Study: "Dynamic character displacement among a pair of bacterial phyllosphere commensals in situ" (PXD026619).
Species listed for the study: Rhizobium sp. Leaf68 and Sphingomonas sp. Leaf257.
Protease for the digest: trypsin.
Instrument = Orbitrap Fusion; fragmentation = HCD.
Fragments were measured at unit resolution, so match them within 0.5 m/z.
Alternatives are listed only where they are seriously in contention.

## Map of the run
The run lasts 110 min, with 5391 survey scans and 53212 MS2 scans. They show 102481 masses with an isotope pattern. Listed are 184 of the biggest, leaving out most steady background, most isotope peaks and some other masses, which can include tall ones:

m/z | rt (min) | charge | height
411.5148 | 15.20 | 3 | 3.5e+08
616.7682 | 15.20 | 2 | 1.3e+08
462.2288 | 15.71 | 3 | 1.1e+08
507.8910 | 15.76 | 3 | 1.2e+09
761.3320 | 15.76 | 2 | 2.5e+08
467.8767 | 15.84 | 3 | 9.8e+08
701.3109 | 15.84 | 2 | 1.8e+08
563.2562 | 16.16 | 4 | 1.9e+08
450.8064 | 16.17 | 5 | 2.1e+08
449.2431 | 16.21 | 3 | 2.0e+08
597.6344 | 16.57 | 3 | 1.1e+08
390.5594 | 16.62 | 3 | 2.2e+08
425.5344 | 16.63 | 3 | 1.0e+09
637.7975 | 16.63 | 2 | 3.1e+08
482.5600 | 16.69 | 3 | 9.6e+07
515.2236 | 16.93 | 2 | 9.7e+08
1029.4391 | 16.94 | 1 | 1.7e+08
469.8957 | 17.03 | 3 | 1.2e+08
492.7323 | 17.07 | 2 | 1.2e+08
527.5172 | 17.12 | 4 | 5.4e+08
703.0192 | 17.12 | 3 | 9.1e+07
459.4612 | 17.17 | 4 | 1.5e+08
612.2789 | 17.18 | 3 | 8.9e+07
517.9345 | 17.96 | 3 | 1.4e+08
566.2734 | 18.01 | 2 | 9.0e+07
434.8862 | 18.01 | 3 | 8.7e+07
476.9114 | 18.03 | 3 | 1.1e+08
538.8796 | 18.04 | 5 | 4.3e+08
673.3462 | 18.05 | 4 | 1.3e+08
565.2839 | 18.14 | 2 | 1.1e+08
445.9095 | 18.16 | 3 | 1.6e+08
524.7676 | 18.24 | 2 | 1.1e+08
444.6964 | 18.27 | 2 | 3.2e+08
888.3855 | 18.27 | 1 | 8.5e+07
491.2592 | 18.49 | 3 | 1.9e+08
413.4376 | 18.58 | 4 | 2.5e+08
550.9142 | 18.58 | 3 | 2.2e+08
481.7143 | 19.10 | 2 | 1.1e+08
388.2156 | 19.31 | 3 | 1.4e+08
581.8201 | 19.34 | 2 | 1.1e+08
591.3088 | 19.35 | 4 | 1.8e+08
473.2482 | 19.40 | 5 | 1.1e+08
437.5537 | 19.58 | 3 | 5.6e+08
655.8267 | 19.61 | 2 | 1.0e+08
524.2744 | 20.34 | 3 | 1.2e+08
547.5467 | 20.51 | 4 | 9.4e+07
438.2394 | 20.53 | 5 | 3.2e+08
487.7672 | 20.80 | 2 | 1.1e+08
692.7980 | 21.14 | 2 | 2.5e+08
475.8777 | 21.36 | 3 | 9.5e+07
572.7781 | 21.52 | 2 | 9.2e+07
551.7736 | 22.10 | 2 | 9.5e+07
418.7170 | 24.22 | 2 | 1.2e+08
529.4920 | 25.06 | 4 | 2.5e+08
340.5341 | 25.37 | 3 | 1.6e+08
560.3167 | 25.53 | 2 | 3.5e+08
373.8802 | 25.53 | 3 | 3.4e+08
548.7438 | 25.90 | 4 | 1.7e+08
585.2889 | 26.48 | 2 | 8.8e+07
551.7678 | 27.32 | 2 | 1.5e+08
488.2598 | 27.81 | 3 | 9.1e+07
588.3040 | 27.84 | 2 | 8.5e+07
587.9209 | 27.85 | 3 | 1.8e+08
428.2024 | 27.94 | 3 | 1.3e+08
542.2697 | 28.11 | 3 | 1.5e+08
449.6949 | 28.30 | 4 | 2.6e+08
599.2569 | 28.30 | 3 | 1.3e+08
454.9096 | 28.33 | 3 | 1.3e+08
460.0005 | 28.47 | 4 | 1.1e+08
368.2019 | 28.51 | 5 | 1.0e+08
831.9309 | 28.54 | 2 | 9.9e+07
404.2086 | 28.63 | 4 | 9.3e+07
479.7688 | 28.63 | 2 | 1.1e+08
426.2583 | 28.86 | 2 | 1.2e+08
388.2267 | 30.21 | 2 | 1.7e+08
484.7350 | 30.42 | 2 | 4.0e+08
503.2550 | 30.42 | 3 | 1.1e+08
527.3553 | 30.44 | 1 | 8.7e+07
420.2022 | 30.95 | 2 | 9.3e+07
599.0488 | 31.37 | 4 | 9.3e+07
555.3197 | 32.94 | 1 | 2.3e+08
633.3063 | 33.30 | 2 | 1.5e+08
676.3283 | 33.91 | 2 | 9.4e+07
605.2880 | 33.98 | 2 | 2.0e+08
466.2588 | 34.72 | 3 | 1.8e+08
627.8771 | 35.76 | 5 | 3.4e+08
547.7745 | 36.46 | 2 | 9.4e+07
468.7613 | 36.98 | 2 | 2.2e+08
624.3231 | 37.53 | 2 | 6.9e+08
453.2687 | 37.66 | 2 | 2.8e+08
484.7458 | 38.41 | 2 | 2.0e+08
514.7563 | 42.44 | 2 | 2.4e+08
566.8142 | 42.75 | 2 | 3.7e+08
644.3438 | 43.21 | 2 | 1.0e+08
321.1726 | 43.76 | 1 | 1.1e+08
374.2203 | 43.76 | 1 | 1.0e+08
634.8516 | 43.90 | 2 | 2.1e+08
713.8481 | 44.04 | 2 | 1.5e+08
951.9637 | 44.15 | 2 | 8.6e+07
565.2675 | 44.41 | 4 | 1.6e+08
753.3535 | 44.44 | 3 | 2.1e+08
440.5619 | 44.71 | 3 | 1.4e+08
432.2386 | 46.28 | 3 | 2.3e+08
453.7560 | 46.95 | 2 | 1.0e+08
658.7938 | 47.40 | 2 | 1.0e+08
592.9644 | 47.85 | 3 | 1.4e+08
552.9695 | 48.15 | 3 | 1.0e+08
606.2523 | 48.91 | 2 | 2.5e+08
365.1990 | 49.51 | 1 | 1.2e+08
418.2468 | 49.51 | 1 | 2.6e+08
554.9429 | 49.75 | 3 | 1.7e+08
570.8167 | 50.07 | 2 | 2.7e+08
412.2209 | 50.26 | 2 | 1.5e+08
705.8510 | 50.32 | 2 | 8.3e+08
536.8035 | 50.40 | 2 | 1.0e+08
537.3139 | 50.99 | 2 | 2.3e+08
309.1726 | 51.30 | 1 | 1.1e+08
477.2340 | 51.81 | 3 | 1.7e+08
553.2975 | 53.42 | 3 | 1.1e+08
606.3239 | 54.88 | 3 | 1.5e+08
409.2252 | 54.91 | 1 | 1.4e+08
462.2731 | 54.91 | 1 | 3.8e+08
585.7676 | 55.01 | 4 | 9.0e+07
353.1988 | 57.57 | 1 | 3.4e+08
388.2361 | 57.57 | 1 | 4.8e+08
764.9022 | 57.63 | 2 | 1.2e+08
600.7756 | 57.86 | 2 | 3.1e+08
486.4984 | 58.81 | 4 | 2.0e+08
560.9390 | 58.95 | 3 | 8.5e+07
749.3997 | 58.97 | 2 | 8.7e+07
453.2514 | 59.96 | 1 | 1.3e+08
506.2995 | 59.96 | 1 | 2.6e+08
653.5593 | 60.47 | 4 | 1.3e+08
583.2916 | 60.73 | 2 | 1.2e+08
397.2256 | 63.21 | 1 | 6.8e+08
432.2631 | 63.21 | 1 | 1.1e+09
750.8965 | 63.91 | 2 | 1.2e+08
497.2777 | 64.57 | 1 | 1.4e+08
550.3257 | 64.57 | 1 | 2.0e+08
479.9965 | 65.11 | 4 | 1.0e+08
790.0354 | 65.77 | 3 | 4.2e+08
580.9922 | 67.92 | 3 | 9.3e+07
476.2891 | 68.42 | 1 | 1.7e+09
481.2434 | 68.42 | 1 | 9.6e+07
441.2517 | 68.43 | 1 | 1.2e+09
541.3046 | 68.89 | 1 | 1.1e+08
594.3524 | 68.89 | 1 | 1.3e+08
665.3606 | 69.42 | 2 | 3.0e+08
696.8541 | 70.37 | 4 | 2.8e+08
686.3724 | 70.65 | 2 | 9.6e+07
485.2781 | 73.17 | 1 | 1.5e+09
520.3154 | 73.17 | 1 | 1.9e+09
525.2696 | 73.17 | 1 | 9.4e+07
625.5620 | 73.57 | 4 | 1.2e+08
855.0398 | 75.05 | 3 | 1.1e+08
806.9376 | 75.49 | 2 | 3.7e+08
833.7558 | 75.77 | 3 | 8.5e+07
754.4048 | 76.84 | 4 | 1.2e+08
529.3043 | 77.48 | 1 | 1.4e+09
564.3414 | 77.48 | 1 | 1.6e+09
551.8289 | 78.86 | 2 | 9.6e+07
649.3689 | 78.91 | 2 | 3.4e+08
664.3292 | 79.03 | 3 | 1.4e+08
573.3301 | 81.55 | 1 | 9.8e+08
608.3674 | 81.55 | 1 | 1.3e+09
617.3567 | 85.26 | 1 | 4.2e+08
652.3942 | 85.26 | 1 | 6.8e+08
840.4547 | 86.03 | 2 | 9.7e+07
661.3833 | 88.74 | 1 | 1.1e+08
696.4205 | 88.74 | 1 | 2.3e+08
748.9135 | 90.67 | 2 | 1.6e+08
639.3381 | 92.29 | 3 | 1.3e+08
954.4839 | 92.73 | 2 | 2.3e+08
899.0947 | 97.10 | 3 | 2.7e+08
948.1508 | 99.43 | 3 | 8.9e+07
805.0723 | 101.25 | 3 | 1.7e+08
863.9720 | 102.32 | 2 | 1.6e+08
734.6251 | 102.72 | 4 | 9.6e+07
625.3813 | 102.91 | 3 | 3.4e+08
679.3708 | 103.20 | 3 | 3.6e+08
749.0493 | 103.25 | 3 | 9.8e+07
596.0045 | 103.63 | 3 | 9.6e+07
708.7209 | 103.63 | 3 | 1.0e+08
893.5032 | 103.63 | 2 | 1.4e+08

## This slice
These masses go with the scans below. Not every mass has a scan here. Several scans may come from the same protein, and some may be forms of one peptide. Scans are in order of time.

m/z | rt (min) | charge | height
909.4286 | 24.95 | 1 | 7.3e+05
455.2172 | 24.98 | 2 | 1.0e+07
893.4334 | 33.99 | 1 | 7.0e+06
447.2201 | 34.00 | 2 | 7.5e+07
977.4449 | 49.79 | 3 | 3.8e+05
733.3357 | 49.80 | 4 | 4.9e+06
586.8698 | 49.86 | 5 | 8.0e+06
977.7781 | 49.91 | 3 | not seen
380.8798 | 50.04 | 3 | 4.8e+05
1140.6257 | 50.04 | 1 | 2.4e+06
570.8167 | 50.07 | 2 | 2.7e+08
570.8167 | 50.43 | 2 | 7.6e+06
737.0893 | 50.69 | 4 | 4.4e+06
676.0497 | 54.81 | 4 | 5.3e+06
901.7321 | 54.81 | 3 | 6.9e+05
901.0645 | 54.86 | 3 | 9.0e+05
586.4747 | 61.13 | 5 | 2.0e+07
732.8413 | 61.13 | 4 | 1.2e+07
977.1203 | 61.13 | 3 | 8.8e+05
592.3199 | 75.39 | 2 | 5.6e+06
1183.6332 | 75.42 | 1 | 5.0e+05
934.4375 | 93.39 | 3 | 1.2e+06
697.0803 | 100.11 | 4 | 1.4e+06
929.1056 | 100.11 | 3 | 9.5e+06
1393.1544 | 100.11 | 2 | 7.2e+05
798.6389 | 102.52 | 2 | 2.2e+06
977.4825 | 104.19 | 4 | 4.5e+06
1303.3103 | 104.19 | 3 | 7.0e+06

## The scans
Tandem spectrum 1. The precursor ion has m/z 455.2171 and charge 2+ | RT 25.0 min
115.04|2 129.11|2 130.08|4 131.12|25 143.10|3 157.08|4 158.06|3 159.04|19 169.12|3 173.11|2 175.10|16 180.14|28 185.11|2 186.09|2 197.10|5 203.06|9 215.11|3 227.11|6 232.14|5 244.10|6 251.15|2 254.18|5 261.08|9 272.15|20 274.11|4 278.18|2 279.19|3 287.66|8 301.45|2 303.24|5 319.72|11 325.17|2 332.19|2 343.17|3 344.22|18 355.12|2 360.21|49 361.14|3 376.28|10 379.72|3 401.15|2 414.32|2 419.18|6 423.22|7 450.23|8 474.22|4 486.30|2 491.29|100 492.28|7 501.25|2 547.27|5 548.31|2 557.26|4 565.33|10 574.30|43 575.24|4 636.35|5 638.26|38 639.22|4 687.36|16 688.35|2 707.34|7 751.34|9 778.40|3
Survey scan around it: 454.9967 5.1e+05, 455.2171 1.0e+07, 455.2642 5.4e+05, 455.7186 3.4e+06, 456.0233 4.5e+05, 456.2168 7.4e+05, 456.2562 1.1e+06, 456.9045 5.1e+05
Labelled peaks:
ion	m/z
y1	175.10
y2	232.14
y3	303.24
y4	360.21
y5	491.29
y6	638.26
y6²⁺	319.72
y7	751.34
y7²⁺	376.28
b2	159.04
b3	272.15
b4	419.18
y1-H2O	157.08
y2-NH3	215.11
y4-NH3	343.17
y5-NH3	474.22
b3-H2O	254.18
b4-H2O	401.15
a2	131.12
a3	244.10
a8	707.34
y4 M+1	361.14
y5 M+1	492.28
y6 M+1	639.22
Putative IDs:
* SALM(+15.99)MGAGR (very high, 99%)
Protein: Glutathione-dependent formaldehyde dehydrogenase (HKX05_19815, A0A7Y7QYK4, Sphingomonas sanguinis)

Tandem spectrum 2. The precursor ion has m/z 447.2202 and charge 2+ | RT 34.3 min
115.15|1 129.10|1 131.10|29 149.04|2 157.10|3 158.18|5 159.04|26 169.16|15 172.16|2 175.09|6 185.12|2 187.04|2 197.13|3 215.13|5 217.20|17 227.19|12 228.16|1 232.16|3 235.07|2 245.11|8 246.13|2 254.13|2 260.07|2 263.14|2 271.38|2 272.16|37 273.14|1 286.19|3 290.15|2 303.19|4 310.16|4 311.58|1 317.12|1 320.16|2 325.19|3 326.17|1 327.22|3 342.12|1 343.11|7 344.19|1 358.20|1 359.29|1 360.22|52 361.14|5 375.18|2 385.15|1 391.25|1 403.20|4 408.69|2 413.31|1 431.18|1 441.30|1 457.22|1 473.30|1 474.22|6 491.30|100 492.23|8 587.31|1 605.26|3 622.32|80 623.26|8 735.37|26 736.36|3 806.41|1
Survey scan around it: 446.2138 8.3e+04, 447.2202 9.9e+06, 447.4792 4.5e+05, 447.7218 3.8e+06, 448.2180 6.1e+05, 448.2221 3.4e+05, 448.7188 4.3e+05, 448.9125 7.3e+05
Compared with scan 1, the neutral mass is about 15.99 Da lighter. The peaks in common include that scan's b2, b3, y1, y2, y3, y4 and y5. Shifted by that mass: scan 1's b4 to 403.20, y6 to 622.32, y7 to 735.37.
Labelled peaks:
ion	m/z
y1	175.09
y2	232.16
y3	303.19
y4	360.22
y5	491.30
y6	622.32
y7	735.37
b2	159.04
b3	272.16
b4	403.20
y1-H2O	157.10
y1-NH3	158.18
y2-NH3	215.13
y3-NH3	286.19
y4-NH3	343.11
y5-NH3	474.22
y6-NH3	605.26
a2	131.10
y4 M+1	361.14
y5 M+1	492.23
y6 M+1	623.26
y7 M+1	736.36
Putative IDs:
* SALMMGAGR (very high, 99%)
Protein: Glutathione-dependent formaldehyde dehydrogenase (HKX05_19815, A0A7Y7QYK4, Sphingomonas sanguinis)

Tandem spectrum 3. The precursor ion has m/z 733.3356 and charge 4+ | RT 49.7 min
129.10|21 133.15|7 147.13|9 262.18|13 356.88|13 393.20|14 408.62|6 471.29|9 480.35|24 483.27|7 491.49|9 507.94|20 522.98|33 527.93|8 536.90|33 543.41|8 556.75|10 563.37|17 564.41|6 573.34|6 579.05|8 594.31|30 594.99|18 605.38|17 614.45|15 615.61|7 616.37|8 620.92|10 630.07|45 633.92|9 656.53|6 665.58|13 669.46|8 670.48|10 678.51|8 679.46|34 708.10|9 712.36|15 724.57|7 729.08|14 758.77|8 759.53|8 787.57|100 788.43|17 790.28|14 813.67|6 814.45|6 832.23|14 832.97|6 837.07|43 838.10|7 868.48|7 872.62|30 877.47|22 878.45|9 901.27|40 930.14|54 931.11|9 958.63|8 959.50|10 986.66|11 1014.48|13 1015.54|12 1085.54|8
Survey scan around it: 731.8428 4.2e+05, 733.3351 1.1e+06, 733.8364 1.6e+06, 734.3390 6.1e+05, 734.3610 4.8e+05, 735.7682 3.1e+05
Labelled peaks:
ion	m/z
y1	147.13
y2	262.18
y3	393.20
y5	563.37
y9	877.47
y10	1014.48
y10²⁺	507.94
y11	1085.54
y11²⁺	543.41
y12²⁺	579.05
y15²⁺	758.77
y16²⁺	787.57
y17²⁺	837.07
y18²⁺	872.62
y19²⁺	930.14
y20²⁺	986.66
y27³⁺	901.27
b7	712.36
b7²⁺	356.88
b9²⁺	480.35
b10²⁺	536.90
b11²⁺	594.31
b12²⁺	630.07
b14²⁺	708.10
b24³⁺	790.28
y1-H2O	129.10
b5-NH3	483.27
y13²⁺ or y19-H2O³⁺	614.45
precursor-H2O⁴⁺	729.08
y5 M+1	564.41
y9 M+1	878.45
Putative IDs:
* TKGRGPDSC(+57.02)IDAVGC(+57.02)EAAAHGAADAVMDK (very high, 99%)
Protein: Glutathione-dependent formaldehyde dehydrogenase (HKX05_19815, A0A7Y7QYK4, Sphingomonas sanguinis)

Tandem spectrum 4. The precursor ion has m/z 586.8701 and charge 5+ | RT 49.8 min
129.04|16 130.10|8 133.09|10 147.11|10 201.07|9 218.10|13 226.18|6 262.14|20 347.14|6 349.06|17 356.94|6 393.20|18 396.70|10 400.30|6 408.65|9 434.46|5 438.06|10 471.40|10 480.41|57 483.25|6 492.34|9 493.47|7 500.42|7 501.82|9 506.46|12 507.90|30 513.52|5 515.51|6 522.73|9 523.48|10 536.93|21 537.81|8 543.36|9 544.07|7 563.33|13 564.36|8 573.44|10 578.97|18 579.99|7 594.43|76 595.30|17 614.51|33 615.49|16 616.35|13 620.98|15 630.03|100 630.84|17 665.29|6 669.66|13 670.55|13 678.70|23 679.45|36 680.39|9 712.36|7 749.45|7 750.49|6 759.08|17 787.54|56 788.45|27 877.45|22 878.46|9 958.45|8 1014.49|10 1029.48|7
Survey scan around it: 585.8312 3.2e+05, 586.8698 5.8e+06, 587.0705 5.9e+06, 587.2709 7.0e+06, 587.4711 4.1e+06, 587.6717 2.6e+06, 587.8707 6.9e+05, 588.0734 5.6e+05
The same neutral mass as scan 3, at another charge and at about the same time. Recurring here: that scan's y5, y9, y10, y10²⁺, y11²⁺, y12²⁺, y15²⁺ and y16²⁺.
Labelled peaks:
ion	m/z
y1	147.11
y2	262.14
y3	393.20
y4	492.34
y5	563.33
y7	749.45
y9	877.45
y10	1014.49
y10²⁺	507.90
y11²⁺	543.36
y12²⁺	578.97
y15²⁺	759.08
y15³⁺	506.46
y16²⁺	787.54
b5	500.42
b7	712.36
b7²⁺	356.94
b8²⁺	400.30
b9²⁺	480.41
b10²⁺	536.93
b11²⁺	594.43
b12²⁺	630.03
y1-H2O	129.04
b5-NH3	483.25
y13²⁺ or y19-H2O³⁺	614.51
y9 M+1	878.46
Putative IDs:
* TKGRGPDSC(+57.02)IDAVGC(+57.02)EAAAHGAADAVMDK (very high, 99%)
Protein: Glutathione-dependent formaldehyde dehydrogenase (HKX05_19815, A0A7Y7QYK4, Sphingomonas sanguinis)

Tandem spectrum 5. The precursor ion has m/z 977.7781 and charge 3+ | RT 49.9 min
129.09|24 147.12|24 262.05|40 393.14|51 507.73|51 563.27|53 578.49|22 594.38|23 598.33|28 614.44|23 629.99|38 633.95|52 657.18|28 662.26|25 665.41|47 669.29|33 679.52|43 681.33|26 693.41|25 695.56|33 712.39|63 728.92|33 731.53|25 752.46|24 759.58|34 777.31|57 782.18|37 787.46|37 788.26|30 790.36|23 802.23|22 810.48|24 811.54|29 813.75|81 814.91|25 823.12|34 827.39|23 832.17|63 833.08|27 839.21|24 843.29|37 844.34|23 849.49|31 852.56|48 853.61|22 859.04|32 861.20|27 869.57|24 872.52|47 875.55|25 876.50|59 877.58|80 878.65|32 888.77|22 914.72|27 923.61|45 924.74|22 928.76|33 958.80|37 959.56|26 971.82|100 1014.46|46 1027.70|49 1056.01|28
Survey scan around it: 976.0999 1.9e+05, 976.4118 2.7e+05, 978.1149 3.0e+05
Labelled peaks:
ion	m/z
y1	147.12
y2	262.05
y3	393.14
y5	563.27
y9	877.58
y10	1014.46
y10²⁺	507.73
y16²⁺	787.46
y18²⁺	872.52
b7	712.39
b11²⁺	594.38
b12²⁺	629.99
b16²⁺	852.56
b18²⁺	923.61
b19²⁺	958.80
b20²⁺	1027.70
b21²⁺	1056.01
b25³⁺	813.75
b28³⁺	928.76
y1-H2O	129.09
y13²⁺ or y19-H2O³⁺	614.44
precursor-H2O³⁺	971.82
y9 M+1	878.65
Putative IDs:
* TKGRGPDSC(+57.02)IDAVGC(+57.02)EAAAHGAADAVMDK isolated at M+1 (very high, 99%)
Protein: Glutathione-dependent formaldehyde dehydrogenase (HKX05_19815, A0A7Y7QYK4, Sphingomonas sanguinis)

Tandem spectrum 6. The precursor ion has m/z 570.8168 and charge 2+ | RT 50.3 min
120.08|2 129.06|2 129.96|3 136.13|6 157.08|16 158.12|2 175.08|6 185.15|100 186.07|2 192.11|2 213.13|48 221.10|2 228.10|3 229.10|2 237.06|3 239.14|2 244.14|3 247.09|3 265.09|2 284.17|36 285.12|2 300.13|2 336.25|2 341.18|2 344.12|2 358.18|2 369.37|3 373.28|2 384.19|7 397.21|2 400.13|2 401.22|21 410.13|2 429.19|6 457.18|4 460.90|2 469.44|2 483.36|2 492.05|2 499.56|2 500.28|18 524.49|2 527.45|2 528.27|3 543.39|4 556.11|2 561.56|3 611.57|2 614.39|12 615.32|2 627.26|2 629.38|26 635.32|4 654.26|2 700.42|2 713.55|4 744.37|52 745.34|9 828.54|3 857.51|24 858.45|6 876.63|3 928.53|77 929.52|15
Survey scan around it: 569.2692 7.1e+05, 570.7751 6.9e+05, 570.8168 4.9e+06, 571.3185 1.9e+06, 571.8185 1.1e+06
Labelled peaks:
ion	m/z
y1	175.08
y3	401.22
y4	500.28
y5	629.38
y6	744.37
y7	857.51
y7²⁺	429.19
y8	928.53
b2	213.13
b3	284.17
b4	397.21
y1-H2O	157.08
y3-NH3	384.19
a2	185.15
a4	369.37
y6 M+1	745.34
y7 M+1	858.45
y8 M+1	929.52
Putative IDs:
* VIAIDEVPER (very high, 99%)
Protein: Glutathione-dependent formaldehyde dehydrogenase (HKX05_19815, A0A7Y7QYK4, Sphingomonas sanguinis)

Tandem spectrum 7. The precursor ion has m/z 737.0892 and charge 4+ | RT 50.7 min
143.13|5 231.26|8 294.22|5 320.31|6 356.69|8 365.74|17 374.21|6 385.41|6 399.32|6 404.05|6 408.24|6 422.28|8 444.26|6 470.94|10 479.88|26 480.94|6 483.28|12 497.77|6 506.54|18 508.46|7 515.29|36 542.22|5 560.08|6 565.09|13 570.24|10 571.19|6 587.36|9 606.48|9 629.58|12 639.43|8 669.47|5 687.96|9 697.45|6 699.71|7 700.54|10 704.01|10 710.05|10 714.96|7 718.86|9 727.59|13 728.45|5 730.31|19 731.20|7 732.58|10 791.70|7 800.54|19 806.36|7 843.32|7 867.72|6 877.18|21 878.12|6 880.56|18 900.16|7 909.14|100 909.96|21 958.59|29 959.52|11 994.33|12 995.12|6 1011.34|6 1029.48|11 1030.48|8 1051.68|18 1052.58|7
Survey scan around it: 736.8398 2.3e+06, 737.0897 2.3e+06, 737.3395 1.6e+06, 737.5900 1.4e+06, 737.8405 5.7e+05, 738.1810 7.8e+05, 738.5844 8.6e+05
Labelled peaks:
ion	m/z
y3	374.21
y7	806.36
y12²⁺	629.58
y14²⁺	700.54
y16²⁺	800.54
y17²⁺	880.56
y17³⁺	587.36
y18²⁺	909.14
y18³⁺	606.48
y19²⁺	958.59
y20²⁺	994.33
y21²⁺	1051.68
b5	483.28
b6	570.24
b7	730.31
b7²⁺	365.74
b8	843.32
b8²⁺	422.28
b9²⁺	479.88
b10	1029.48
b10²⁺	515.29
b11²⁺	565.09
precursor-H2O⁴⁺	732.58
b7 M+1	731.20
b10 M+1	1030.48
Putative IDs:
* GRGPDSC(+57.02)IDAVGC(+57.02)EAAAHGAADAVM(+15.99)DKVK isolated at M+1 (very high, 99%)
Protein: Glutathione-dependent formaldehyde dehydrogenase (HKX05_19815, A0A7Y7QYK4, Sphingomonas sanguinis)

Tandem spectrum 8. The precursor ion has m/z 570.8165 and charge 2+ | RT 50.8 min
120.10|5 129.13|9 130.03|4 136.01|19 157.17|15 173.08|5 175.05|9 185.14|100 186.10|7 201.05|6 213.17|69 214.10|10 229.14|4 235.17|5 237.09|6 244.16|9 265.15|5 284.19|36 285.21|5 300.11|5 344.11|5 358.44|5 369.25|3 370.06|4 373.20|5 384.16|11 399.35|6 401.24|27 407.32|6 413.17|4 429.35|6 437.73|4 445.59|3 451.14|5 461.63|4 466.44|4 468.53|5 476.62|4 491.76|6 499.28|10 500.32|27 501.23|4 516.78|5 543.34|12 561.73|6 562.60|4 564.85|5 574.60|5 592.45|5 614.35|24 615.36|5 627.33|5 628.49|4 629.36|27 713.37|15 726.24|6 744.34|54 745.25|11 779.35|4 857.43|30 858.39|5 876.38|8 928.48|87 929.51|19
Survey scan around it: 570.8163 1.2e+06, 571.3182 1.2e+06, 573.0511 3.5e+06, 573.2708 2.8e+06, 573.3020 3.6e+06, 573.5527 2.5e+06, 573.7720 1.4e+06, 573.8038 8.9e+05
Same precursor as scan 6 and at about the same time. The peaks in common include that scan's y1, y3, y4, y5, y6, y7, y7²⁺ and y8.
Labelled peaks:
ion	m/z
y1	175.05
y3	401.24
y4	500.32
y5	629.36
y6	744.34
y7	857.43
y7²⁺	429.35
y8	928.48
b2	213.17
b3	284.19
y1-H2O	157.17
y3-NH3	384.16
a2	185.14
a4	369.25
y4 M+1	501.23
y6 M+1	745.25
y7 M+1	858.39
y8 M+1	929.51
Putative IDs:
* VIAIDEVPER (very high, 99%)
Protein: Glutathione-dependent formaldehyde dehydrogenase (HKX05_19815, A0A7Y7QYK4, Sphingomonas sanguinis)

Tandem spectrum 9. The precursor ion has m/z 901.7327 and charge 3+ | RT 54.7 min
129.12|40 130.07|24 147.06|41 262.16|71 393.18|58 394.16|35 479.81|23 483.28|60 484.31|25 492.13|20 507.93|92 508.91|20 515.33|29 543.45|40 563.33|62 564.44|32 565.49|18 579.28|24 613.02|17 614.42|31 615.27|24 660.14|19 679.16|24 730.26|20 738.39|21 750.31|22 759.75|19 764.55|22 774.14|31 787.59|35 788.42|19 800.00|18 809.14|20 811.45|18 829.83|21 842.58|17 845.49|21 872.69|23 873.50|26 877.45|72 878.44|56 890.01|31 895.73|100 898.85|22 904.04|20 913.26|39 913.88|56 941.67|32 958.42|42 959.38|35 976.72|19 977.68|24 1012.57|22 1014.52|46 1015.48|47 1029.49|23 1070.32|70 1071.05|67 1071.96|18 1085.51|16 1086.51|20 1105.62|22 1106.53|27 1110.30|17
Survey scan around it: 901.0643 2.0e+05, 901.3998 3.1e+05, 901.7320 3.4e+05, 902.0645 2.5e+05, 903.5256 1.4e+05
Labelled peaks:
ion	m/z
y1	147.06
y2	262.16
y3	393.18
y5	563.33
y9	877.45
y10	1014.52
y10²⁺	507.93
y11	1085.51
y11²⁺	543.45
y13²⁺	614.42
y14²⁺	679.16
y16²⁺	787.59
y18²⁺	872.69
y22²⁺	1110.30
b5	483.28
b7	730.26
b9	958.42
b9²⁺	479.81
b10	1029.49
b10²⁺	515.33
b16²⁺	809.14
b18²⁺	913.26
b19²⁺	941.67
b21²⁺	1012.57
b22²⁺	1070.32
b23²⁺	1105.62
y1-H2O	129.12
b16-H2O²⁺	800.00
b18-H2O²⁺	904.04
b15-H2O²⁺ or b24-H2O³⁺	764.55
b5 M+1	484.31
Putative IDs:
* GRGPDSC(+57.02)IDAVGC(+57.02)EAAAHGAADAVMDK isolated at M+2 (very high, 99%)
Protein: Glutathione-dependent formaldehyde dehydrogenase (HKX05_19815, A0A7Y7QYK4, Sphingomonas sanguinis)

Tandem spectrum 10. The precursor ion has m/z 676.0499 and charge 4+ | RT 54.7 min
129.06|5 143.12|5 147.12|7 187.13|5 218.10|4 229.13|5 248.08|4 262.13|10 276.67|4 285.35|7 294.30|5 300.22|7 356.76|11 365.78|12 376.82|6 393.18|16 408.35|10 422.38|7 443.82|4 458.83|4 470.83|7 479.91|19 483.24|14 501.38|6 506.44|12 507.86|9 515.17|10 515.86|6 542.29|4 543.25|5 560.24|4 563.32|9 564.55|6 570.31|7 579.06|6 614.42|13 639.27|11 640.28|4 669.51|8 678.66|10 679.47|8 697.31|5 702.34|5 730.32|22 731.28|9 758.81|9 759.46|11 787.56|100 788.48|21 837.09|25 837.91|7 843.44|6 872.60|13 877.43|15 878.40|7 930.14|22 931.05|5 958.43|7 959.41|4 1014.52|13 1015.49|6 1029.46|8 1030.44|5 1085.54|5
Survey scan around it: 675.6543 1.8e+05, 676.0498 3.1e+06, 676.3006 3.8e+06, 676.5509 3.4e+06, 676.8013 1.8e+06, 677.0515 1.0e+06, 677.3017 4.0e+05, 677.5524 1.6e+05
Relative to scan 3, this peptide measures about 229.14 Da lighter. The peaks in common include that scan's y10²⁺, y11, y11²⁺, y15²⁺, y16²⁺, y17²⁺, y18²⁺ and y19²⁺. Moved by the same mass, divided by the ion's charge: scan 3's b7 to 483.24 (b5 here), b9²⁺ to 365.78 (b7²⁺ here), b10²⁺ to 422.38 (b8²⁺ here), b11²⁺ to 479.91 (b9²⁺ here), b12²⁺ to 515.17 (b10²⁺ here).
Labelled peaks:
ion	m/z
y1	147.12
y2	262.13
y3	393.18
y5	563.32
y9	877.43
y10	1014.52
y10²⁺	507.86
y11	1085.54
y11²⁺	543.25
y13²⁺	614.42
y14²⁺	678.66
y15²⁺	758.81
y16²⁺	787.56
y17²⁺	837.09
y18²⁺	872.60
y19²⁺	930.14
b5	483.24
b6	570.31
b7	730.32
b7²⁺	365.78
b8	843.44
b8²⁺	422.38
b9	958.43
b9²⁺	479.91
b10	1029.46
b10²⁺	515.17
a6	542.29
a7	702.34
y15³⁺ or b10-H2O²⁺	506.44
b7 M+1	731.28
y9 M+1	878.40
b9 M+1	959.41
y10 M+1	1015.49
b10 M+1	1030.44
Putative IDs:
* GRGPDSC(+57.02)IDAVGC(+57.02)EAAAHGAADAVMDK (very high, 99%)
Protein: Glutathione-dependent formaldehyde dehydrogenase (HKX05_19815, A0A7Y7QYK4, Sphingomonas sanguinis)

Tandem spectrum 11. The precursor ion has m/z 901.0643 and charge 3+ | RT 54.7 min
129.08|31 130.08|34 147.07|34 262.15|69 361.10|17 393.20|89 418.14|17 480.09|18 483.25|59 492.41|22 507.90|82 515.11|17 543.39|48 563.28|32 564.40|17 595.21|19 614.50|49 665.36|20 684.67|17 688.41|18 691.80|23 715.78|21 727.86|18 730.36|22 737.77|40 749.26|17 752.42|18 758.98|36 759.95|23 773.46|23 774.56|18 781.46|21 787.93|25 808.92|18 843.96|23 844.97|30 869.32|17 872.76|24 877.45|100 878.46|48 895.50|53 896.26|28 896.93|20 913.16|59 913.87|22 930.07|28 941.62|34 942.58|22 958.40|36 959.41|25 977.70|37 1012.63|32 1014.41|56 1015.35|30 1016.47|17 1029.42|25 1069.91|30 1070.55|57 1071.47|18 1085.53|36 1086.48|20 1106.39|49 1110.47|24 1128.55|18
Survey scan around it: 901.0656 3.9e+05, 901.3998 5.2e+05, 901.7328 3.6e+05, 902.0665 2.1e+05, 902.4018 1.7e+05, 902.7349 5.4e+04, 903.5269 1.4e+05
The same neutral mass as scan 10, in a different charge state and at about the same time. The peaks in common include scan 10's y10, y10²⁺, y11, y11²⁺, y13²⁺, y15²⁺, y18²⁺ and y19²⁺.
Labelled peaks:
ion	m/z
y1	147.07
y2	262.15
y3	393.20
y5	563.28
y7	749.26
y9	877.45
y10	1014.41
y10²⁺	507.90
y11	1085.53
y11²⁺	543.39
y13²⁺	614.50
y15²⁺	758.98
y18²⁺	872.76
y19²⁺	930.07
b5	483.25
b7	730.36
b9	958.40
b10	1029.42
b11	1128.55
b14²⁺	737.77
b15²⁺	773.46
b16²⁺	808.92
b18²⁺	913.16
b19²⁺	941.62
b21²⁺	1012.63
b22²⁺	1069.91
y1-H2O	129.08
b11-H2O or y22²⁺	1110.47
y9 M+1	878.46
b9 M+1	959.41
y10 M+1	1015.35
y11 M+1	1086.48
Putative IDs:
* GRGPDSC(+57.02)IDAVGC(+57.02)EAAAHGAADAVMDK (very high, 99%)
Protein: Glutathione-dependent formaldehyde dehydrogenase (HKX05_19815, A0A7Y7QYK4, Sphingomonas sanguinis)

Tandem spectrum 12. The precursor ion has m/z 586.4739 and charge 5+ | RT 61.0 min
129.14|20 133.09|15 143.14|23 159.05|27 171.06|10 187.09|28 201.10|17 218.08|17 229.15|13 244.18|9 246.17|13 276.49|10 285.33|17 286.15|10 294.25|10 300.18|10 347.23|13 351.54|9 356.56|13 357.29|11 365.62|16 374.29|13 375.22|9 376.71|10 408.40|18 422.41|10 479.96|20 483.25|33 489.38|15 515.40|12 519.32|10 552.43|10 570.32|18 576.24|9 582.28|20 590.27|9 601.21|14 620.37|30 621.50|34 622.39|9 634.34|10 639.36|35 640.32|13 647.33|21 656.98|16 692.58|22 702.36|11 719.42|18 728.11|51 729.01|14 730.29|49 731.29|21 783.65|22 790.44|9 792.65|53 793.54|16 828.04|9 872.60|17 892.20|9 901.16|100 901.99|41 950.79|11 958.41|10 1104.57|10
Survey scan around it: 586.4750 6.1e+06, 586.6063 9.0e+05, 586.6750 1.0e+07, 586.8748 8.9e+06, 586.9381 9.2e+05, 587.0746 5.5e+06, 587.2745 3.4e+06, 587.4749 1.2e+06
Against scan 11, the neutral mass is about 227.16 Da heavier. Shared peaks include that scan's b5, b7 and b9. Shifted by that mass: that scan's y1 to 374.29 (y3 here), y2 to 489.38 (y4 here), y3 to 620.37 (y5 here), y5 to 790.44 (y7 here), y9 to 1104.57 (y11 here).
Labelled peaks:
ion	m/z
y2	246.17
y3	374.29
y4	489.38
y5	620.37
y6	719.42
y7	790.44
y11	1104.57
y12²⁺	621.50
y14²⁺	692.58
y15²⁺	728.11
y16²⁺	792.65
y17²⁺	872.60
y18²⁺	901.16
y19²⁺	950.79
b5	483.25
b6	570.32
b7	730.29
b8²⁺	422.41
b9	958.41
b10²⁺	515.40
y1-H2O	129.14
y2-NH3	229.15
y3-NH3	357.29
y6-NH3 or a7	702.36
b7 M+1	731.29
Putative IDs:
* GRGPDSC(+57.02)IDAVGC(+57.02)EAAAHGAADAVMDKVK (very high, 99%)
Protein: Glutathione-dependent formaldehyde dehydrogenase (HKX05_19815, A0A7Y7QYK4, Sphingomonas sanguinis)

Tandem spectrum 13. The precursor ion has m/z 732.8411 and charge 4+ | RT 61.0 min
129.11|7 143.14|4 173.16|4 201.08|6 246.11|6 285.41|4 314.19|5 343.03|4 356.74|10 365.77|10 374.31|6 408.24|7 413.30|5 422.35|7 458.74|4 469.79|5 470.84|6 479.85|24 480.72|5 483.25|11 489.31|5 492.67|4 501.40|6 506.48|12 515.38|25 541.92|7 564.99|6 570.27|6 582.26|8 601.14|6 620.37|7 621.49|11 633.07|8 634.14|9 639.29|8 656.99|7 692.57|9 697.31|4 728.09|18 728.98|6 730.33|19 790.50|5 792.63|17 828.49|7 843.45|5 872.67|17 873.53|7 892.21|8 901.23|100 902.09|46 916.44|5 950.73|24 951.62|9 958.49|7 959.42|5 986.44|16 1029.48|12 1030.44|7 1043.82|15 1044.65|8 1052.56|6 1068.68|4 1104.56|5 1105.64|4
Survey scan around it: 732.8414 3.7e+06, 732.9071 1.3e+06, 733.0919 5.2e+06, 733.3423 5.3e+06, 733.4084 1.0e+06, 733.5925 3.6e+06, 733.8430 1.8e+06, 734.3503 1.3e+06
The same neutral mass as scan 12, in a different charge state and at about the same time. The peaks in common include that scan's y11, y12²⁺, y14²⁺, y15²⁺, y16²⁺, y17²⁺, y18²⁺ and y19²⁺.
Labelled peaks:
ion	m/z
y2	246.11
y3	374.31
y4	489.31
y5	620.37
y7	790.50
y11	1104.56
y12²⁺	621.49
y14²⁺	692.57
y15²⁺	728.09
y16²⁺	792.63
y17²⁺	872.67
y18²⁺	901.23
y19²⁺	950.73
y19³⁺	634.14
y20²⁺	986.44
y21²⁺	1043.82
b5	483.25
b6	570.27
b7	730.33
b7²⁺	365.77
b8	843.45
b8²⁺	422.35
b10	1029.48
b10²⁺	515.38
y1-H2O	129.11
b9²⁺ or y15-H2O³⁺	479.85
b10 M+1	1030.44
Putative IDs:
* GRGPDSC(+57.02)IDAVGC(+57.02)EAAAHGAADAVMDKVK (very high, 99%)
Protein: Glutathione-dependent formaldehyde dehydrogenase (HKX05_19815, A0A7Y7QYK4, Sphingomonas sanguinis)

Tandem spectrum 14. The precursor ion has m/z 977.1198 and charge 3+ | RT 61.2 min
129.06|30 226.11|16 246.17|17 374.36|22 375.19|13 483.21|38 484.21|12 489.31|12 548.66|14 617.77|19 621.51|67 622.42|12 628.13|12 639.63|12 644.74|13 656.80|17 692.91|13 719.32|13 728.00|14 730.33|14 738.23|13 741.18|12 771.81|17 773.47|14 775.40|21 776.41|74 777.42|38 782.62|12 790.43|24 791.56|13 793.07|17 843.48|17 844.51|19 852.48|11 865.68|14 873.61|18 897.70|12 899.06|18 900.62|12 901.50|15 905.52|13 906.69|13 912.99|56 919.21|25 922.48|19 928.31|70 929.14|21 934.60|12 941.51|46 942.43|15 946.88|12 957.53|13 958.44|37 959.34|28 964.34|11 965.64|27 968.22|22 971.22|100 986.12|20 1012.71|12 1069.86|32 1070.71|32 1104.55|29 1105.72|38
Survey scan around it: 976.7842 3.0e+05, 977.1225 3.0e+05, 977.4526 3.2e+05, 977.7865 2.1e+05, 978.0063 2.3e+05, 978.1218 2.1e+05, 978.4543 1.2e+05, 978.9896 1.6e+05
Labelled peaks:
ion	m/z
y2	246.17
y3	374.36
y4	489.31
y6	719.32
y7	790.43
y8	905.52
y11	1104.55
y12²⁺	621.51
y13²⁺	656.80
y15²⁺	728.00
y20²⁺	986.12
b5	483.21
b7	730.33
b8	843.48
b9	958.44
b15²⁺	773.47
b17²⁺	844.51
b18²⁺	912.99
b19²⁺	941.51
b21²⁺	1012.71
b22²⁺	1069.86
b23²⁺	1105.72
b28³⁺	928.31
y1-H2O	129.06
b5 M+1	484.21
y7 M+1	791.56
b9 M+1	959.34
Putative IDs:
* GRGPDSC(+57.02)IDAVGC(+57.02)EAAAHGAADAVMDKVK isolated at M+1 (very high, 99%)
Protein: Glutathione-dependent formaldehyde dehydrogenase (HKX05_19815, A0A7Y7QYK4, Sphingomonas sanguinis)

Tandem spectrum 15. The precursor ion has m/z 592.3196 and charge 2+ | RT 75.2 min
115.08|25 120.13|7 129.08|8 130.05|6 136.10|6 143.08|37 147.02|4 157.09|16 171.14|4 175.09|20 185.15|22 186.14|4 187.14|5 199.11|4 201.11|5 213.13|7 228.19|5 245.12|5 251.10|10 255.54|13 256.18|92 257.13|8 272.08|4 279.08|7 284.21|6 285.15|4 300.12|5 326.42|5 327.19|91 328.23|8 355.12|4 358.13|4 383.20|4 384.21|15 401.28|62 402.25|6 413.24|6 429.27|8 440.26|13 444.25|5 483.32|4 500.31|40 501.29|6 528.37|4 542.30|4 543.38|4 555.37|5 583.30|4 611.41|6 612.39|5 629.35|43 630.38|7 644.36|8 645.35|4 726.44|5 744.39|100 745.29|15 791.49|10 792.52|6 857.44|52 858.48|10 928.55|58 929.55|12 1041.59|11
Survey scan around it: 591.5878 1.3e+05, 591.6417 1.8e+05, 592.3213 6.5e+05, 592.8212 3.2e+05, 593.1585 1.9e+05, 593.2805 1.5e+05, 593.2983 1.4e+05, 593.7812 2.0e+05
Compared with scan 6, this peptide measures about 43.01 Da heavier. Shared peaks include that scan's y1, y3, y4, y5, y6, y7, y7²⁺ and y8. Shifted by that mass: scan 6's b2 to 256.18, b3 to 327.19, b4 to 440.26.
Labelled peaks:
ion	m/z
y1	175.09
y3	401.28
y4	500.31
y5	629.35
y6	744.39
y7	857.44
y7²⁺	429.27
y8	928.55
y9	1041.59
b1	143.08
b2	256.18
b3	327.19
b4	440.26
b5	555.37
y1-H2O	157.09
y3-H2O	383.20
y3-NH3	384.21
y4-NH3	483.32
y5-H2O	611.41
y6-H2O	726.44
a1	115.08
a2	228.19
precursor-H2O²⁺	583.30
y3 M+1	402.25
y4 M+1	501.29
y5 M+1	630.38
y6 M+1	745.29
y7 M+1	858.48
y8 M+1	929.55
Putative IDs:
* (+43.01)-VIAIDEVPER (high, 90%)
Protein: Glutathione-dependent formaldehyde dehydrogenase (HKX05_19815, A0A7Y7QYK4, Sphingomonas sanguinis)

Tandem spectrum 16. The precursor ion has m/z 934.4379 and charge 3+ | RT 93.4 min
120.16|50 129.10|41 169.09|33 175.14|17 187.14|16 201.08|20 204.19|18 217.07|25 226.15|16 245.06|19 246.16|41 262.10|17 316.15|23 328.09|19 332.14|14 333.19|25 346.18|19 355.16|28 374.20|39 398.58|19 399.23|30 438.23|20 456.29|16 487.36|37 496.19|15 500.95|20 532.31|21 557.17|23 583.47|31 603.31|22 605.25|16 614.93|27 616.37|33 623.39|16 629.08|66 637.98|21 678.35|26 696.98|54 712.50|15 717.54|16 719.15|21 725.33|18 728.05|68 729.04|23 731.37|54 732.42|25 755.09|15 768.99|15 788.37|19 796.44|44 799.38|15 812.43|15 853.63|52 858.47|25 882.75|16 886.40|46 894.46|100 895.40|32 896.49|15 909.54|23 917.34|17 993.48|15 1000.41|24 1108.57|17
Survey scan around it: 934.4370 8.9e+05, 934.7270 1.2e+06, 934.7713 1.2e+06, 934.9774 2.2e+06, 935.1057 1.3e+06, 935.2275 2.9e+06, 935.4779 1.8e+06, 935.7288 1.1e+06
Labelled peaks:
ion	m/z
y1	175.14
y2	246.16
y3	374.20
y4	487.36
y5	616.37
y6	731.37
y7	894.46
y8	993.48
y9	1108.57
b3	332.14
b5	532.31
b6	603.31
b9	788.37
b10	917.34
b13²⁺	623.39
b14²⁺	696.98
b11-H2O	1000.41
imm. F	120.16
y7 M+1	895.40
Putative IDs:
* LAM(+15.99)AEAGGAETINFAETDVYDELQAR (very high, 99%)
Protein: Glutathione-dependent formaldehyde dehydrogenase (HKX05_19815, A0A7Y7QYK4, Sphingomonas sanguinis)

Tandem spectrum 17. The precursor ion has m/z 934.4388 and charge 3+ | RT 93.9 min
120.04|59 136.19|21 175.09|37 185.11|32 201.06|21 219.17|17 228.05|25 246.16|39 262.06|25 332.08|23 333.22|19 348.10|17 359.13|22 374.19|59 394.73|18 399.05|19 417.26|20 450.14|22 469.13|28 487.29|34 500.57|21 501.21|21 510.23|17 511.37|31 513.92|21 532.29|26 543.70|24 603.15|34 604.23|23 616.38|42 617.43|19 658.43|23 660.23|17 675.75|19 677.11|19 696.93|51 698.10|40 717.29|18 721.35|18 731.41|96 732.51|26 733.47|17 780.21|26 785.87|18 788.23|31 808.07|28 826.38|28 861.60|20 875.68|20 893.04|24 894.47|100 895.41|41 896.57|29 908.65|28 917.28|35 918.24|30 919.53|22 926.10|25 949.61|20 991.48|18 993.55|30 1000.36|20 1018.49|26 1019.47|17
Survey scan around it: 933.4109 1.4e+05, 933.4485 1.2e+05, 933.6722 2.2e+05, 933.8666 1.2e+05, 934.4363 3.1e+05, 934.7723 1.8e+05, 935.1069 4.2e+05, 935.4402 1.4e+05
The same precursor as scan 16 and at about the same time. Shared peaks include scan 16's y1, y2, y3, y4, y5, y6, y7 and y8.
Labelled peaks:
ion	m/z
y1	175.09
y2	246.16
y3	374.19
y4	487.29
y5	616.38
y6	731.41
y7	894.47
y8	993.55
b2	185.11
b3	332.08
b5	532.29
b6	603.15
b7	660.23
b8	717.29
b9	788.23
b10	917.28
b11	1018.49
b14²⁺	696.93
y2-H2O	228.05
b11-H2O	1000.36
imm. F	120.04
imm. Y	136.19
y5 M+1	617.43
y7 M+1	895.41
b11 M+1	1019.47
Putative IDs:
* LAM(+15.99)AEAGGAETINFAETDVYDELQAR (very high, 99%)
Protein: Glutathione-dependent formaldehyde dehydrogenase (HKX05_19815, A0A7Y7QYK4, Sphingomonas sanguinis)

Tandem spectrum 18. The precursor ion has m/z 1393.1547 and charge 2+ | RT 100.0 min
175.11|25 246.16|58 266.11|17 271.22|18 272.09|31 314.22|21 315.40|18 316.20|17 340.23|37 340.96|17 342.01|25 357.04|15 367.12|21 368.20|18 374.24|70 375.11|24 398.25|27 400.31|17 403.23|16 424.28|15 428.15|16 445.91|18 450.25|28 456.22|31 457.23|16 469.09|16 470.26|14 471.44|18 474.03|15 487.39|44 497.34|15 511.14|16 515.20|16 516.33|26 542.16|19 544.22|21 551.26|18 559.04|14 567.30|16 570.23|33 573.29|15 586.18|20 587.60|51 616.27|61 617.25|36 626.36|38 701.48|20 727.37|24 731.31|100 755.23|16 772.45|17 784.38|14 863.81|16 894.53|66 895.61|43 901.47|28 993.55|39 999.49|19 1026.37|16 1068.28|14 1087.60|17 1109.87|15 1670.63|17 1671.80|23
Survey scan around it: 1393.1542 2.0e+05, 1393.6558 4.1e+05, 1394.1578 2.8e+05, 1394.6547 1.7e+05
Compared with scan 16, this peptide measures about 16.00 Da lighter. Recurring here: scan 16's y1, y2, y3, y4, y5, y6, y7 and y8. Moved by the same mass: scan 16's b3 to 316.20, b5 to 516.33, b9 to 772.45, b10 to 901.47.
Labelled peaks:
ion	m/z
y1	175.11
y2	246.16
y3	374.24
y4	487.39
y5	616.27
y6	731.31
y7	894.53
y8	993.55
b3	316.20
b5	516.33
b8	701.48
b9	772.45
b10	901.47
b7-H2O	626.36
a12	1087.60
y3 M+1	375.11
y7 M+1	895.61
Putative IDs:
* LAMAEAGGAETINFAETDVYDELQAR (very high, 99%)
Protein: Glutathione-dependent formaldehyde dehydrogenase (HKX05_19815, A0A7Y7QYK4, Sphingomonas sanguinis)

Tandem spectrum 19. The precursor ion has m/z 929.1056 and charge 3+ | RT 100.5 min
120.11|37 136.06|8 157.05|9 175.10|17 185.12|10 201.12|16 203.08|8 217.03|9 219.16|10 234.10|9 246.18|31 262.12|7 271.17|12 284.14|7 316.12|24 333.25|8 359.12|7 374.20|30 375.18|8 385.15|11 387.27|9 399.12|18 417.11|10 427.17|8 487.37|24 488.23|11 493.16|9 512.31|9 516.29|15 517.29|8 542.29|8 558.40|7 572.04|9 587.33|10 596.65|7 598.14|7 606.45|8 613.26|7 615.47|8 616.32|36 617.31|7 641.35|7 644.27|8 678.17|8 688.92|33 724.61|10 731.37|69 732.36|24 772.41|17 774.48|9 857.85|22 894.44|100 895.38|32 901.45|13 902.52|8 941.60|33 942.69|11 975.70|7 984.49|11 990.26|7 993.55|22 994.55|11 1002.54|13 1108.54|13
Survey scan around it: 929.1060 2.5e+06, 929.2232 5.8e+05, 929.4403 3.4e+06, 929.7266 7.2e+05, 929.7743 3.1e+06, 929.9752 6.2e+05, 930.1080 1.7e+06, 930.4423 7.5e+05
The same neutral mass as scan 18, in a different charge state. Shared peaks include that scan's y1, y2, y3, y4, y5, y6, y7 and y8.
Labelled peaks:
ion	m/z
y1	175.10
y2	246.18
y3	374.20
y4	487.37
y5	616.32
y6	731.37
y7	894.44
y8	993.55
y9	1108.54
b2	185.12
b3	316.12
b4	387.27
b5	516.29
b6	587.33
b7	644.27
b9	772.41
b10	901.45
b11	1002.54
b12²⁺	558.40
b13²⁺	615.47
b14²⁺	688.92
b15²⁺	724.61
b11-H2O	984.49
b13-H2O²⁺	606.45
a2 or y1-H2O	157.05
imm. F	120.11
imm. Y	136.06
y3 M+1	375.18
y4 M+1	488.23
y5 M+1	617.31
y6 M+1	732.36
y7 M+1	895.38
b10 M+1	902.52
y8 M+1	994.55
Putative IDs:
* LAMAEAGGAETINFAETDVYDELQAR (very high, 99%)
Protein: Glutathione-dependent formaldehyde dehydrogenase (HKX05_19815, A0A7Y7QYK4, Sphingomonas sanguinis)

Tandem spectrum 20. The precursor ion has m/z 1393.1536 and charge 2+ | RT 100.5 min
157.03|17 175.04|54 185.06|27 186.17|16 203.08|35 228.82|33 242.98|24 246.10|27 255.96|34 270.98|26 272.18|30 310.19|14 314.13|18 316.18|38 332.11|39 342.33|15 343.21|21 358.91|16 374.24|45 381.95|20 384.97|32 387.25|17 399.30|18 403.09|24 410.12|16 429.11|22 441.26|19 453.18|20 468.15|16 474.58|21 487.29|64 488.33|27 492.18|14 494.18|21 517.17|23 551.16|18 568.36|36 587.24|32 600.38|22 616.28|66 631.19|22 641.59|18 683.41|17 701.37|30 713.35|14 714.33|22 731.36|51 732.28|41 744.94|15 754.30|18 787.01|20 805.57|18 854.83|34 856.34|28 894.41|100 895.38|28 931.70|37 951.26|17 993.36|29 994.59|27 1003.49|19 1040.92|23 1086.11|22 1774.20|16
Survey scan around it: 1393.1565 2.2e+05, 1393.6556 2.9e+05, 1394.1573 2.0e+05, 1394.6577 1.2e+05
The same precursor as scan 18. Recurring here: that scan's y1, y2, y3, y4, y5, y6, y7 and y8.
Labelled peaks:
ion	m/z
y1	175.04
y2	246.10
y3	374.24
y4	487.29
y5	616.28
y6	731.36
y7	894.41
y8	993.36
b2	185.06
b3	316.18
b4	387.25
b6	587.24
b8	701.37
y6-H2O	713.35
y6-NH3	714.33
b8-H2O	683.41
b9-H2O	754.30
a2 or y1-H2O	157.03
y4 M+1	488.33
y7 M+1	895.38
Putative IDs:
* LAMAEAGGAETINFAETDVYDELQAR (very high, 99%)
Protein: Glutathione-dependent formaldehyde dehydrogenase (HKX05_19815, A0A7Y7QYK4, Sphingomonas sanguinis)

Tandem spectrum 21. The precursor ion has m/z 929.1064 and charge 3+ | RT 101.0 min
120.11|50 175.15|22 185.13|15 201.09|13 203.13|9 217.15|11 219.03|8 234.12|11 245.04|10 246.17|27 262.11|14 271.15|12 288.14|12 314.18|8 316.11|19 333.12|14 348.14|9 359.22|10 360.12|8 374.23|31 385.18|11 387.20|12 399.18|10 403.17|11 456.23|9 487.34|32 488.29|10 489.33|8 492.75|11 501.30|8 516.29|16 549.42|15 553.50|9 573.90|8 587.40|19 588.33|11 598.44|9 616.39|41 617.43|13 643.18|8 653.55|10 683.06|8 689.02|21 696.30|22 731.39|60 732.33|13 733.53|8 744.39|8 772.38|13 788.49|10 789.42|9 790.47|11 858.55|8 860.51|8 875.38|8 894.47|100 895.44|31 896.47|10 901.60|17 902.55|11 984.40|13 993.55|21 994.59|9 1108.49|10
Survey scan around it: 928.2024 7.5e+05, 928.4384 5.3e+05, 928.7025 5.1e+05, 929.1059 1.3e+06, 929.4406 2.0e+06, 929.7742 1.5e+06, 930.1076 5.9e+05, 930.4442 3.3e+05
Same precursor as scan 19. The peaks in common include scan 19's y2, y3, y4, y5, y6, y7, y8 and y9.
Labelled peaks:
ion	m/z
y1	175.15
y2	246.17
y3	374.23
y4	487.34
y5	616.39
y6	731.39
y7	894.47
y8	993.55
y9	1108.49
b2	185.13
b3	316.11
b4	387.20
b5	516.29
b6	587.40
b9	772.38
b14²⁺	689.02
a3	288.14
a4	359.22
a9	744.39
imm. F	120.11
y4 M+1	488.29
y5 M+1	617.43
y6 M+1	732.33
y7 M+1	895.44
y8 M+1	994.59
Putative IDs:
* LAMAEAGGAETINFAETDVYDELQAR (very high, 99%)
Protein: Glutathione-dependent formaldehyde dehydrogenase (HKX05_19815, A0A7Y7QYK4, Sphingomonas sanguinis)

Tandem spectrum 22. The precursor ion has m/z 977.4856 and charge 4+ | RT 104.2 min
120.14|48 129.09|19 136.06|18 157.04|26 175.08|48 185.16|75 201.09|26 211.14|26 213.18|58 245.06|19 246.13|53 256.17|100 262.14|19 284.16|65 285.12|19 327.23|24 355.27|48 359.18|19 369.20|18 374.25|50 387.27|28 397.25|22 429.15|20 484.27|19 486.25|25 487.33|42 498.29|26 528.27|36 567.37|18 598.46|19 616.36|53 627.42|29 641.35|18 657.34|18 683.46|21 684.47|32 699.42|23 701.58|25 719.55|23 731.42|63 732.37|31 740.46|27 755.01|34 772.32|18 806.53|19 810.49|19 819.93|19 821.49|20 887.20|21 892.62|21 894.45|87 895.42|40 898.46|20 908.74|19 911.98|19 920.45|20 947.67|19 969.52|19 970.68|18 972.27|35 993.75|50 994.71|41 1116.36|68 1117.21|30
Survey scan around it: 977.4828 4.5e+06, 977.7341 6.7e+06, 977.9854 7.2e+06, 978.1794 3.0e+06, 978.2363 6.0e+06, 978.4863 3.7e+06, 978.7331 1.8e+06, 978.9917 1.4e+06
Compared with scan 21, this peptide measures about 1121.62 Da heavier. Recurring here: scan 21's y1, y2, y3, y4, y5, y6 and y7.
Labelled peaks:
ion	m/z
y1	175.08
y2	246.13
y3	374.25
y4	487.33
y5	616.36
y6	731.42
y7	894.45
y15²⁺	892.62
b2	213.18
b3	284.16
b4	397.25
b6	641.35
b7	740.46
b13²⁺	719.55
b14²⁺	755.01
b15²⁺	819.93
b18²⁺	911.98
b19²⁺	947.67
a2	185.16
a3	256.17
imm. F	120.14
imm. Y	136.06
y6 M+1	732.37
y7 M+1	895.42
Putative IDs:
* VIAIDEVPERLAMAEAGGAETINFAETDVYDELQAR (very high, 99%)
Protein: Glutathione-dependent formaldehyde dehydrogenase (HKX05_19815, A0A7Y7QYK4, Sphingomonas sanguinis)

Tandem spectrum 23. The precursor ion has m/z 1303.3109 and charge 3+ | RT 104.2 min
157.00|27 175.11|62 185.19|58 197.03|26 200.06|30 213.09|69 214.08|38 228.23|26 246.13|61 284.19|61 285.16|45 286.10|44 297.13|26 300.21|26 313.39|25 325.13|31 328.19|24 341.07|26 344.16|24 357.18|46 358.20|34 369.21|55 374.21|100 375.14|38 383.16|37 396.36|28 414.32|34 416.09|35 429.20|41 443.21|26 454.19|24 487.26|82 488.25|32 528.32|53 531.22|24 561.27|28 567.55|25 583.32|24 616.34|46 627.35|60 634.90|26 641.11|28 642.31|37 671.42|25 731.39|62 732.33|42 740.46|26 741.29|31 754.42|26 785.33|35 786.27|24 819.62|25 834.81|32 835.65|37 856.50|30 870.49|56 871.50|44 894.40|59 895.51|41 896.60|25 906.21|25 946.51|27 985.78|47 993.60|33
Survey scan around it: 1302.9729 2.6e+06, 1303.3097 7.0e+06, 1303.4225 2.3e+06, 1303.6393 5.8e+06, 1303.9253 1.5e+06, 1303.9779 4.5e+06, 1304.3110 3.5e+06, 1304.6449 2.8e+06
Labelled peaks:
ion	m/z
y1	175.11
y2	246.13
y3	374.21
y4	487.26
y5	616.34
y6	731.39
y7	894.40
y8	993.60
b2	213.09
b3	284.19
b7	740.46
b15²⁺	819.62
y2-H2O	228.23
a2	185.19
y4 M+1	488.25
y7 M+1	895.51
Putative IDs:
* VIAIDEVPERLAMAEAGGAETINFAETDVYDELQAR isolated at M+1 (high, 90%)
Protein: Glutathione-dependent formaldehyde dehydrogenase (HKX05_19815, A0A7Y7QYK4, Sphingomonas sanguinis)

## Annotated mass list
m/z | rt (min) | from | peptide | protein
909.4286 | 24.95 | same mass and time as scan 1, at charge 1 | SALM(+15.99)MGAGR | Glutathione-dependent formaldehyde dehydrogenase (A0A7Y7QYK4)
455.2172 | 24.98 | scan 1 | SALM(+15.99)MGAGR | Glutathione-dependent formaldehyde dehydrogenase (A0A7Y7QYK4)
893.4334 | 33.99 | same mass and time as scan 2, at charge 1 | SALMMGAGR | Glutathione-dependent formaldehyde dehydrogenase (A0A7Y7QYK4)
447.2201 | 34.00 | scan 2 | SALMMGAGR | Glutathione-dependent formaldehyde dehydrogenase (A0A7Y7QYK4)
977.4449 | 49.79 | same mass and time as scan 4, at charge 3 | TKGRGPDSC(+57.02)IDAVGC(+57.02)EAAAHGAADAVMDK | Glutathione-dependent formaldehyde dehydrogenase (A0A7Y7QYK4)
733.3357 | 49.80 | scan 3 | TKGRGPDSC(+57.02)IDAVGC(+57.02)EAAAHGAADAVMDK | Glutathione-dependent formaldehyde dehydrogenase (A0A7Y7QYK4)
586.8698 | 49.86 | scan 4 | TKGRGPDSC(+57.02)IDAVGC(+57.02)EAAAHGAADAVMDK | Glutathione-dependent formaldehyde dehydrogenase (A0A7Y7QYK4)
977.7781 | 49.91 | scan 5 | TKGRGPDSC(+57.02)IDAVGC(+57.02)EAAAHGAADAVMDK isolated at M+1 | Glutathione-dependent formaldehyde dehydrogenase (A0A7Y7QYK4)
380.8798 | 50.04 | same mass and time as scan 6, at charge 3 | VIAIDEVPER | Glutathione-dependent formaldehyde dehydrogenase (A0A7Y7QYK4)
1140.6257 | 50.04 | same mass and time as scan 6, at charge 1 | VIAIDEVPER | Glutathione-dependent formaldehyde dehydrogenase (A0A7Y7QYK4)
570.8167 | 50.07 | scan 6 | VIAIDEVPER | Glutathione-dependent formaldehyde dehydrogenase (A0A7Y7QYK4)
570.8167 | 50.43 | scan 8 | VIAIDEVPER | Glutathione-dependent formaldehyde dehydrogenase (A0A7Y7QYK4)
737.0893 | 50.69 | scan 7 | GRGPDSC(+57.02)IDAVGC(+57.02)EAAAHGAADAVM(+15.99)DKVK isolated at M+1 | Glutathione-dependent formaldehyde dehydrogenase (A0A7Y7QYK4)
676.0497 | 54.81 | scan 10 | GRGPDSC(+57.02)IDAVGC(+57.02)EAAAHGAADAVMDK | Glutathione-dependent formaldehyde dehydrogenase (A0A7Y7QYK4)
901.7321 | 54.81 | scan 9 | GRGPDSC(+57.02)IDAVGC(+57.02)EAAAHGAADAVMDK isolated at M+2 | Glutathione-dependent formaldehyde dehydrogenase (A0A7Y7QYK4)
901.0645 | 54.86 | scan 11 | GRGPDSC(+57.02)IDAVGC(+57.02)EAAAHGAADAVMDK | Glutathione-dependent formaldehyde dehydrogenase (A0A7Y7QYK4)
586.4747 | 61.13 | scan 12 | GRGPDSC(+57.02)IDAVGC(+57.02)EAAAHGAADAVMDKVK | Glutathione-dependent formaldehyde dehydrogenase (A0A7Y7QYK4)
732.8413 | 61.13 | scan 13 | GRGPDSC(+57.02)IDAVGC(+57.02)EAAAHGAADAVMDKVK | Glutathione-dependent formaldehyde dehydrogenase (A0A7Y7QYK4)
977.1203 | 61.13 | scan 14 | GRGPDSC(+57.02)IDAVGC(+57.02)EAAAHGAADAVMDKVK isolated at M+1 | Glutathione-dependent formaldehyde dehydrogenase (A0A7Y7QYK4)
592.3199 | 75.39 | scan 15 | (+43.01)-VIAIDEVPER | Glutathione-dependent formaldehyde dehydrogenase (A0A7Y7QYK4)
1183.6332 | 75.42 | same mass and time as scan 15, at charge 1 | (+43.01)-VIAIDEVPER | Glutathione-dependent formaldehyde dehydrogenase (A0A7Y7QYK4)
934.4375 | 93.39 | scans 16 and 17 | LAM(+15.99)AEAGGAETINFAETDVYDELQAR | Glutathione-dependent formaldehyde dehydrogenase (A0A7Y7QYK4)
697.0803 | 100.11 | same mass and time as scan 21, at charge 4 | LAMAEAGGAETINFAETDVYDELQAR | Glutathione-dependent formaldehyde dehydrogenase (A0A7Y7QYK4)
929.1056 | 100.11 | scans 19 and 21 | LAMAEAGGAETINFAETDVYDELQAR | Glutathione-dependent formaldehyde dehydrogenase (A0A7Y7QYK4)
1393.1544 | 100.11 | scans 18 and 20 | LAMAEAGGAETINFAETDVYDELQAR | Glutathione-dependent formaldehyde dehydrogenase (A0A7Y7QYK4)
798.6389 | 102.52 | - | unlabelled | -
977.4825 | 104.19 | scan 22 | VIAIDEVPERLAMAEAGGAETINFAETDVYDELQAR | Glutathione-dependent formaldehyde dehydrogenase (A0A7Y7QYK4)
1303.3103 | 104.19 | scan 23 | VIAIDEVPERLAMAEAGGAETINFAETDVYDELQAR isolated at M+1 | Glutathione-dependent formaldehyde dehydrogenase (A0A7Y7QYK4)

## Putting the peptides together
- Scans 1, 2, 3, 4, 5, 6, 7, 8, 9, 10, 11, 12, 13, 14, 15, 16, 17, 18, 19, 20, 21, 22 and 23: 7 peptides of Glutathione-dependent formaldehyde dehydrogenase (HKX05_19815, A0A7Y7QYK4, Sphingomonas sanguinis). These scans cover residues 204-279 of its 391 residues.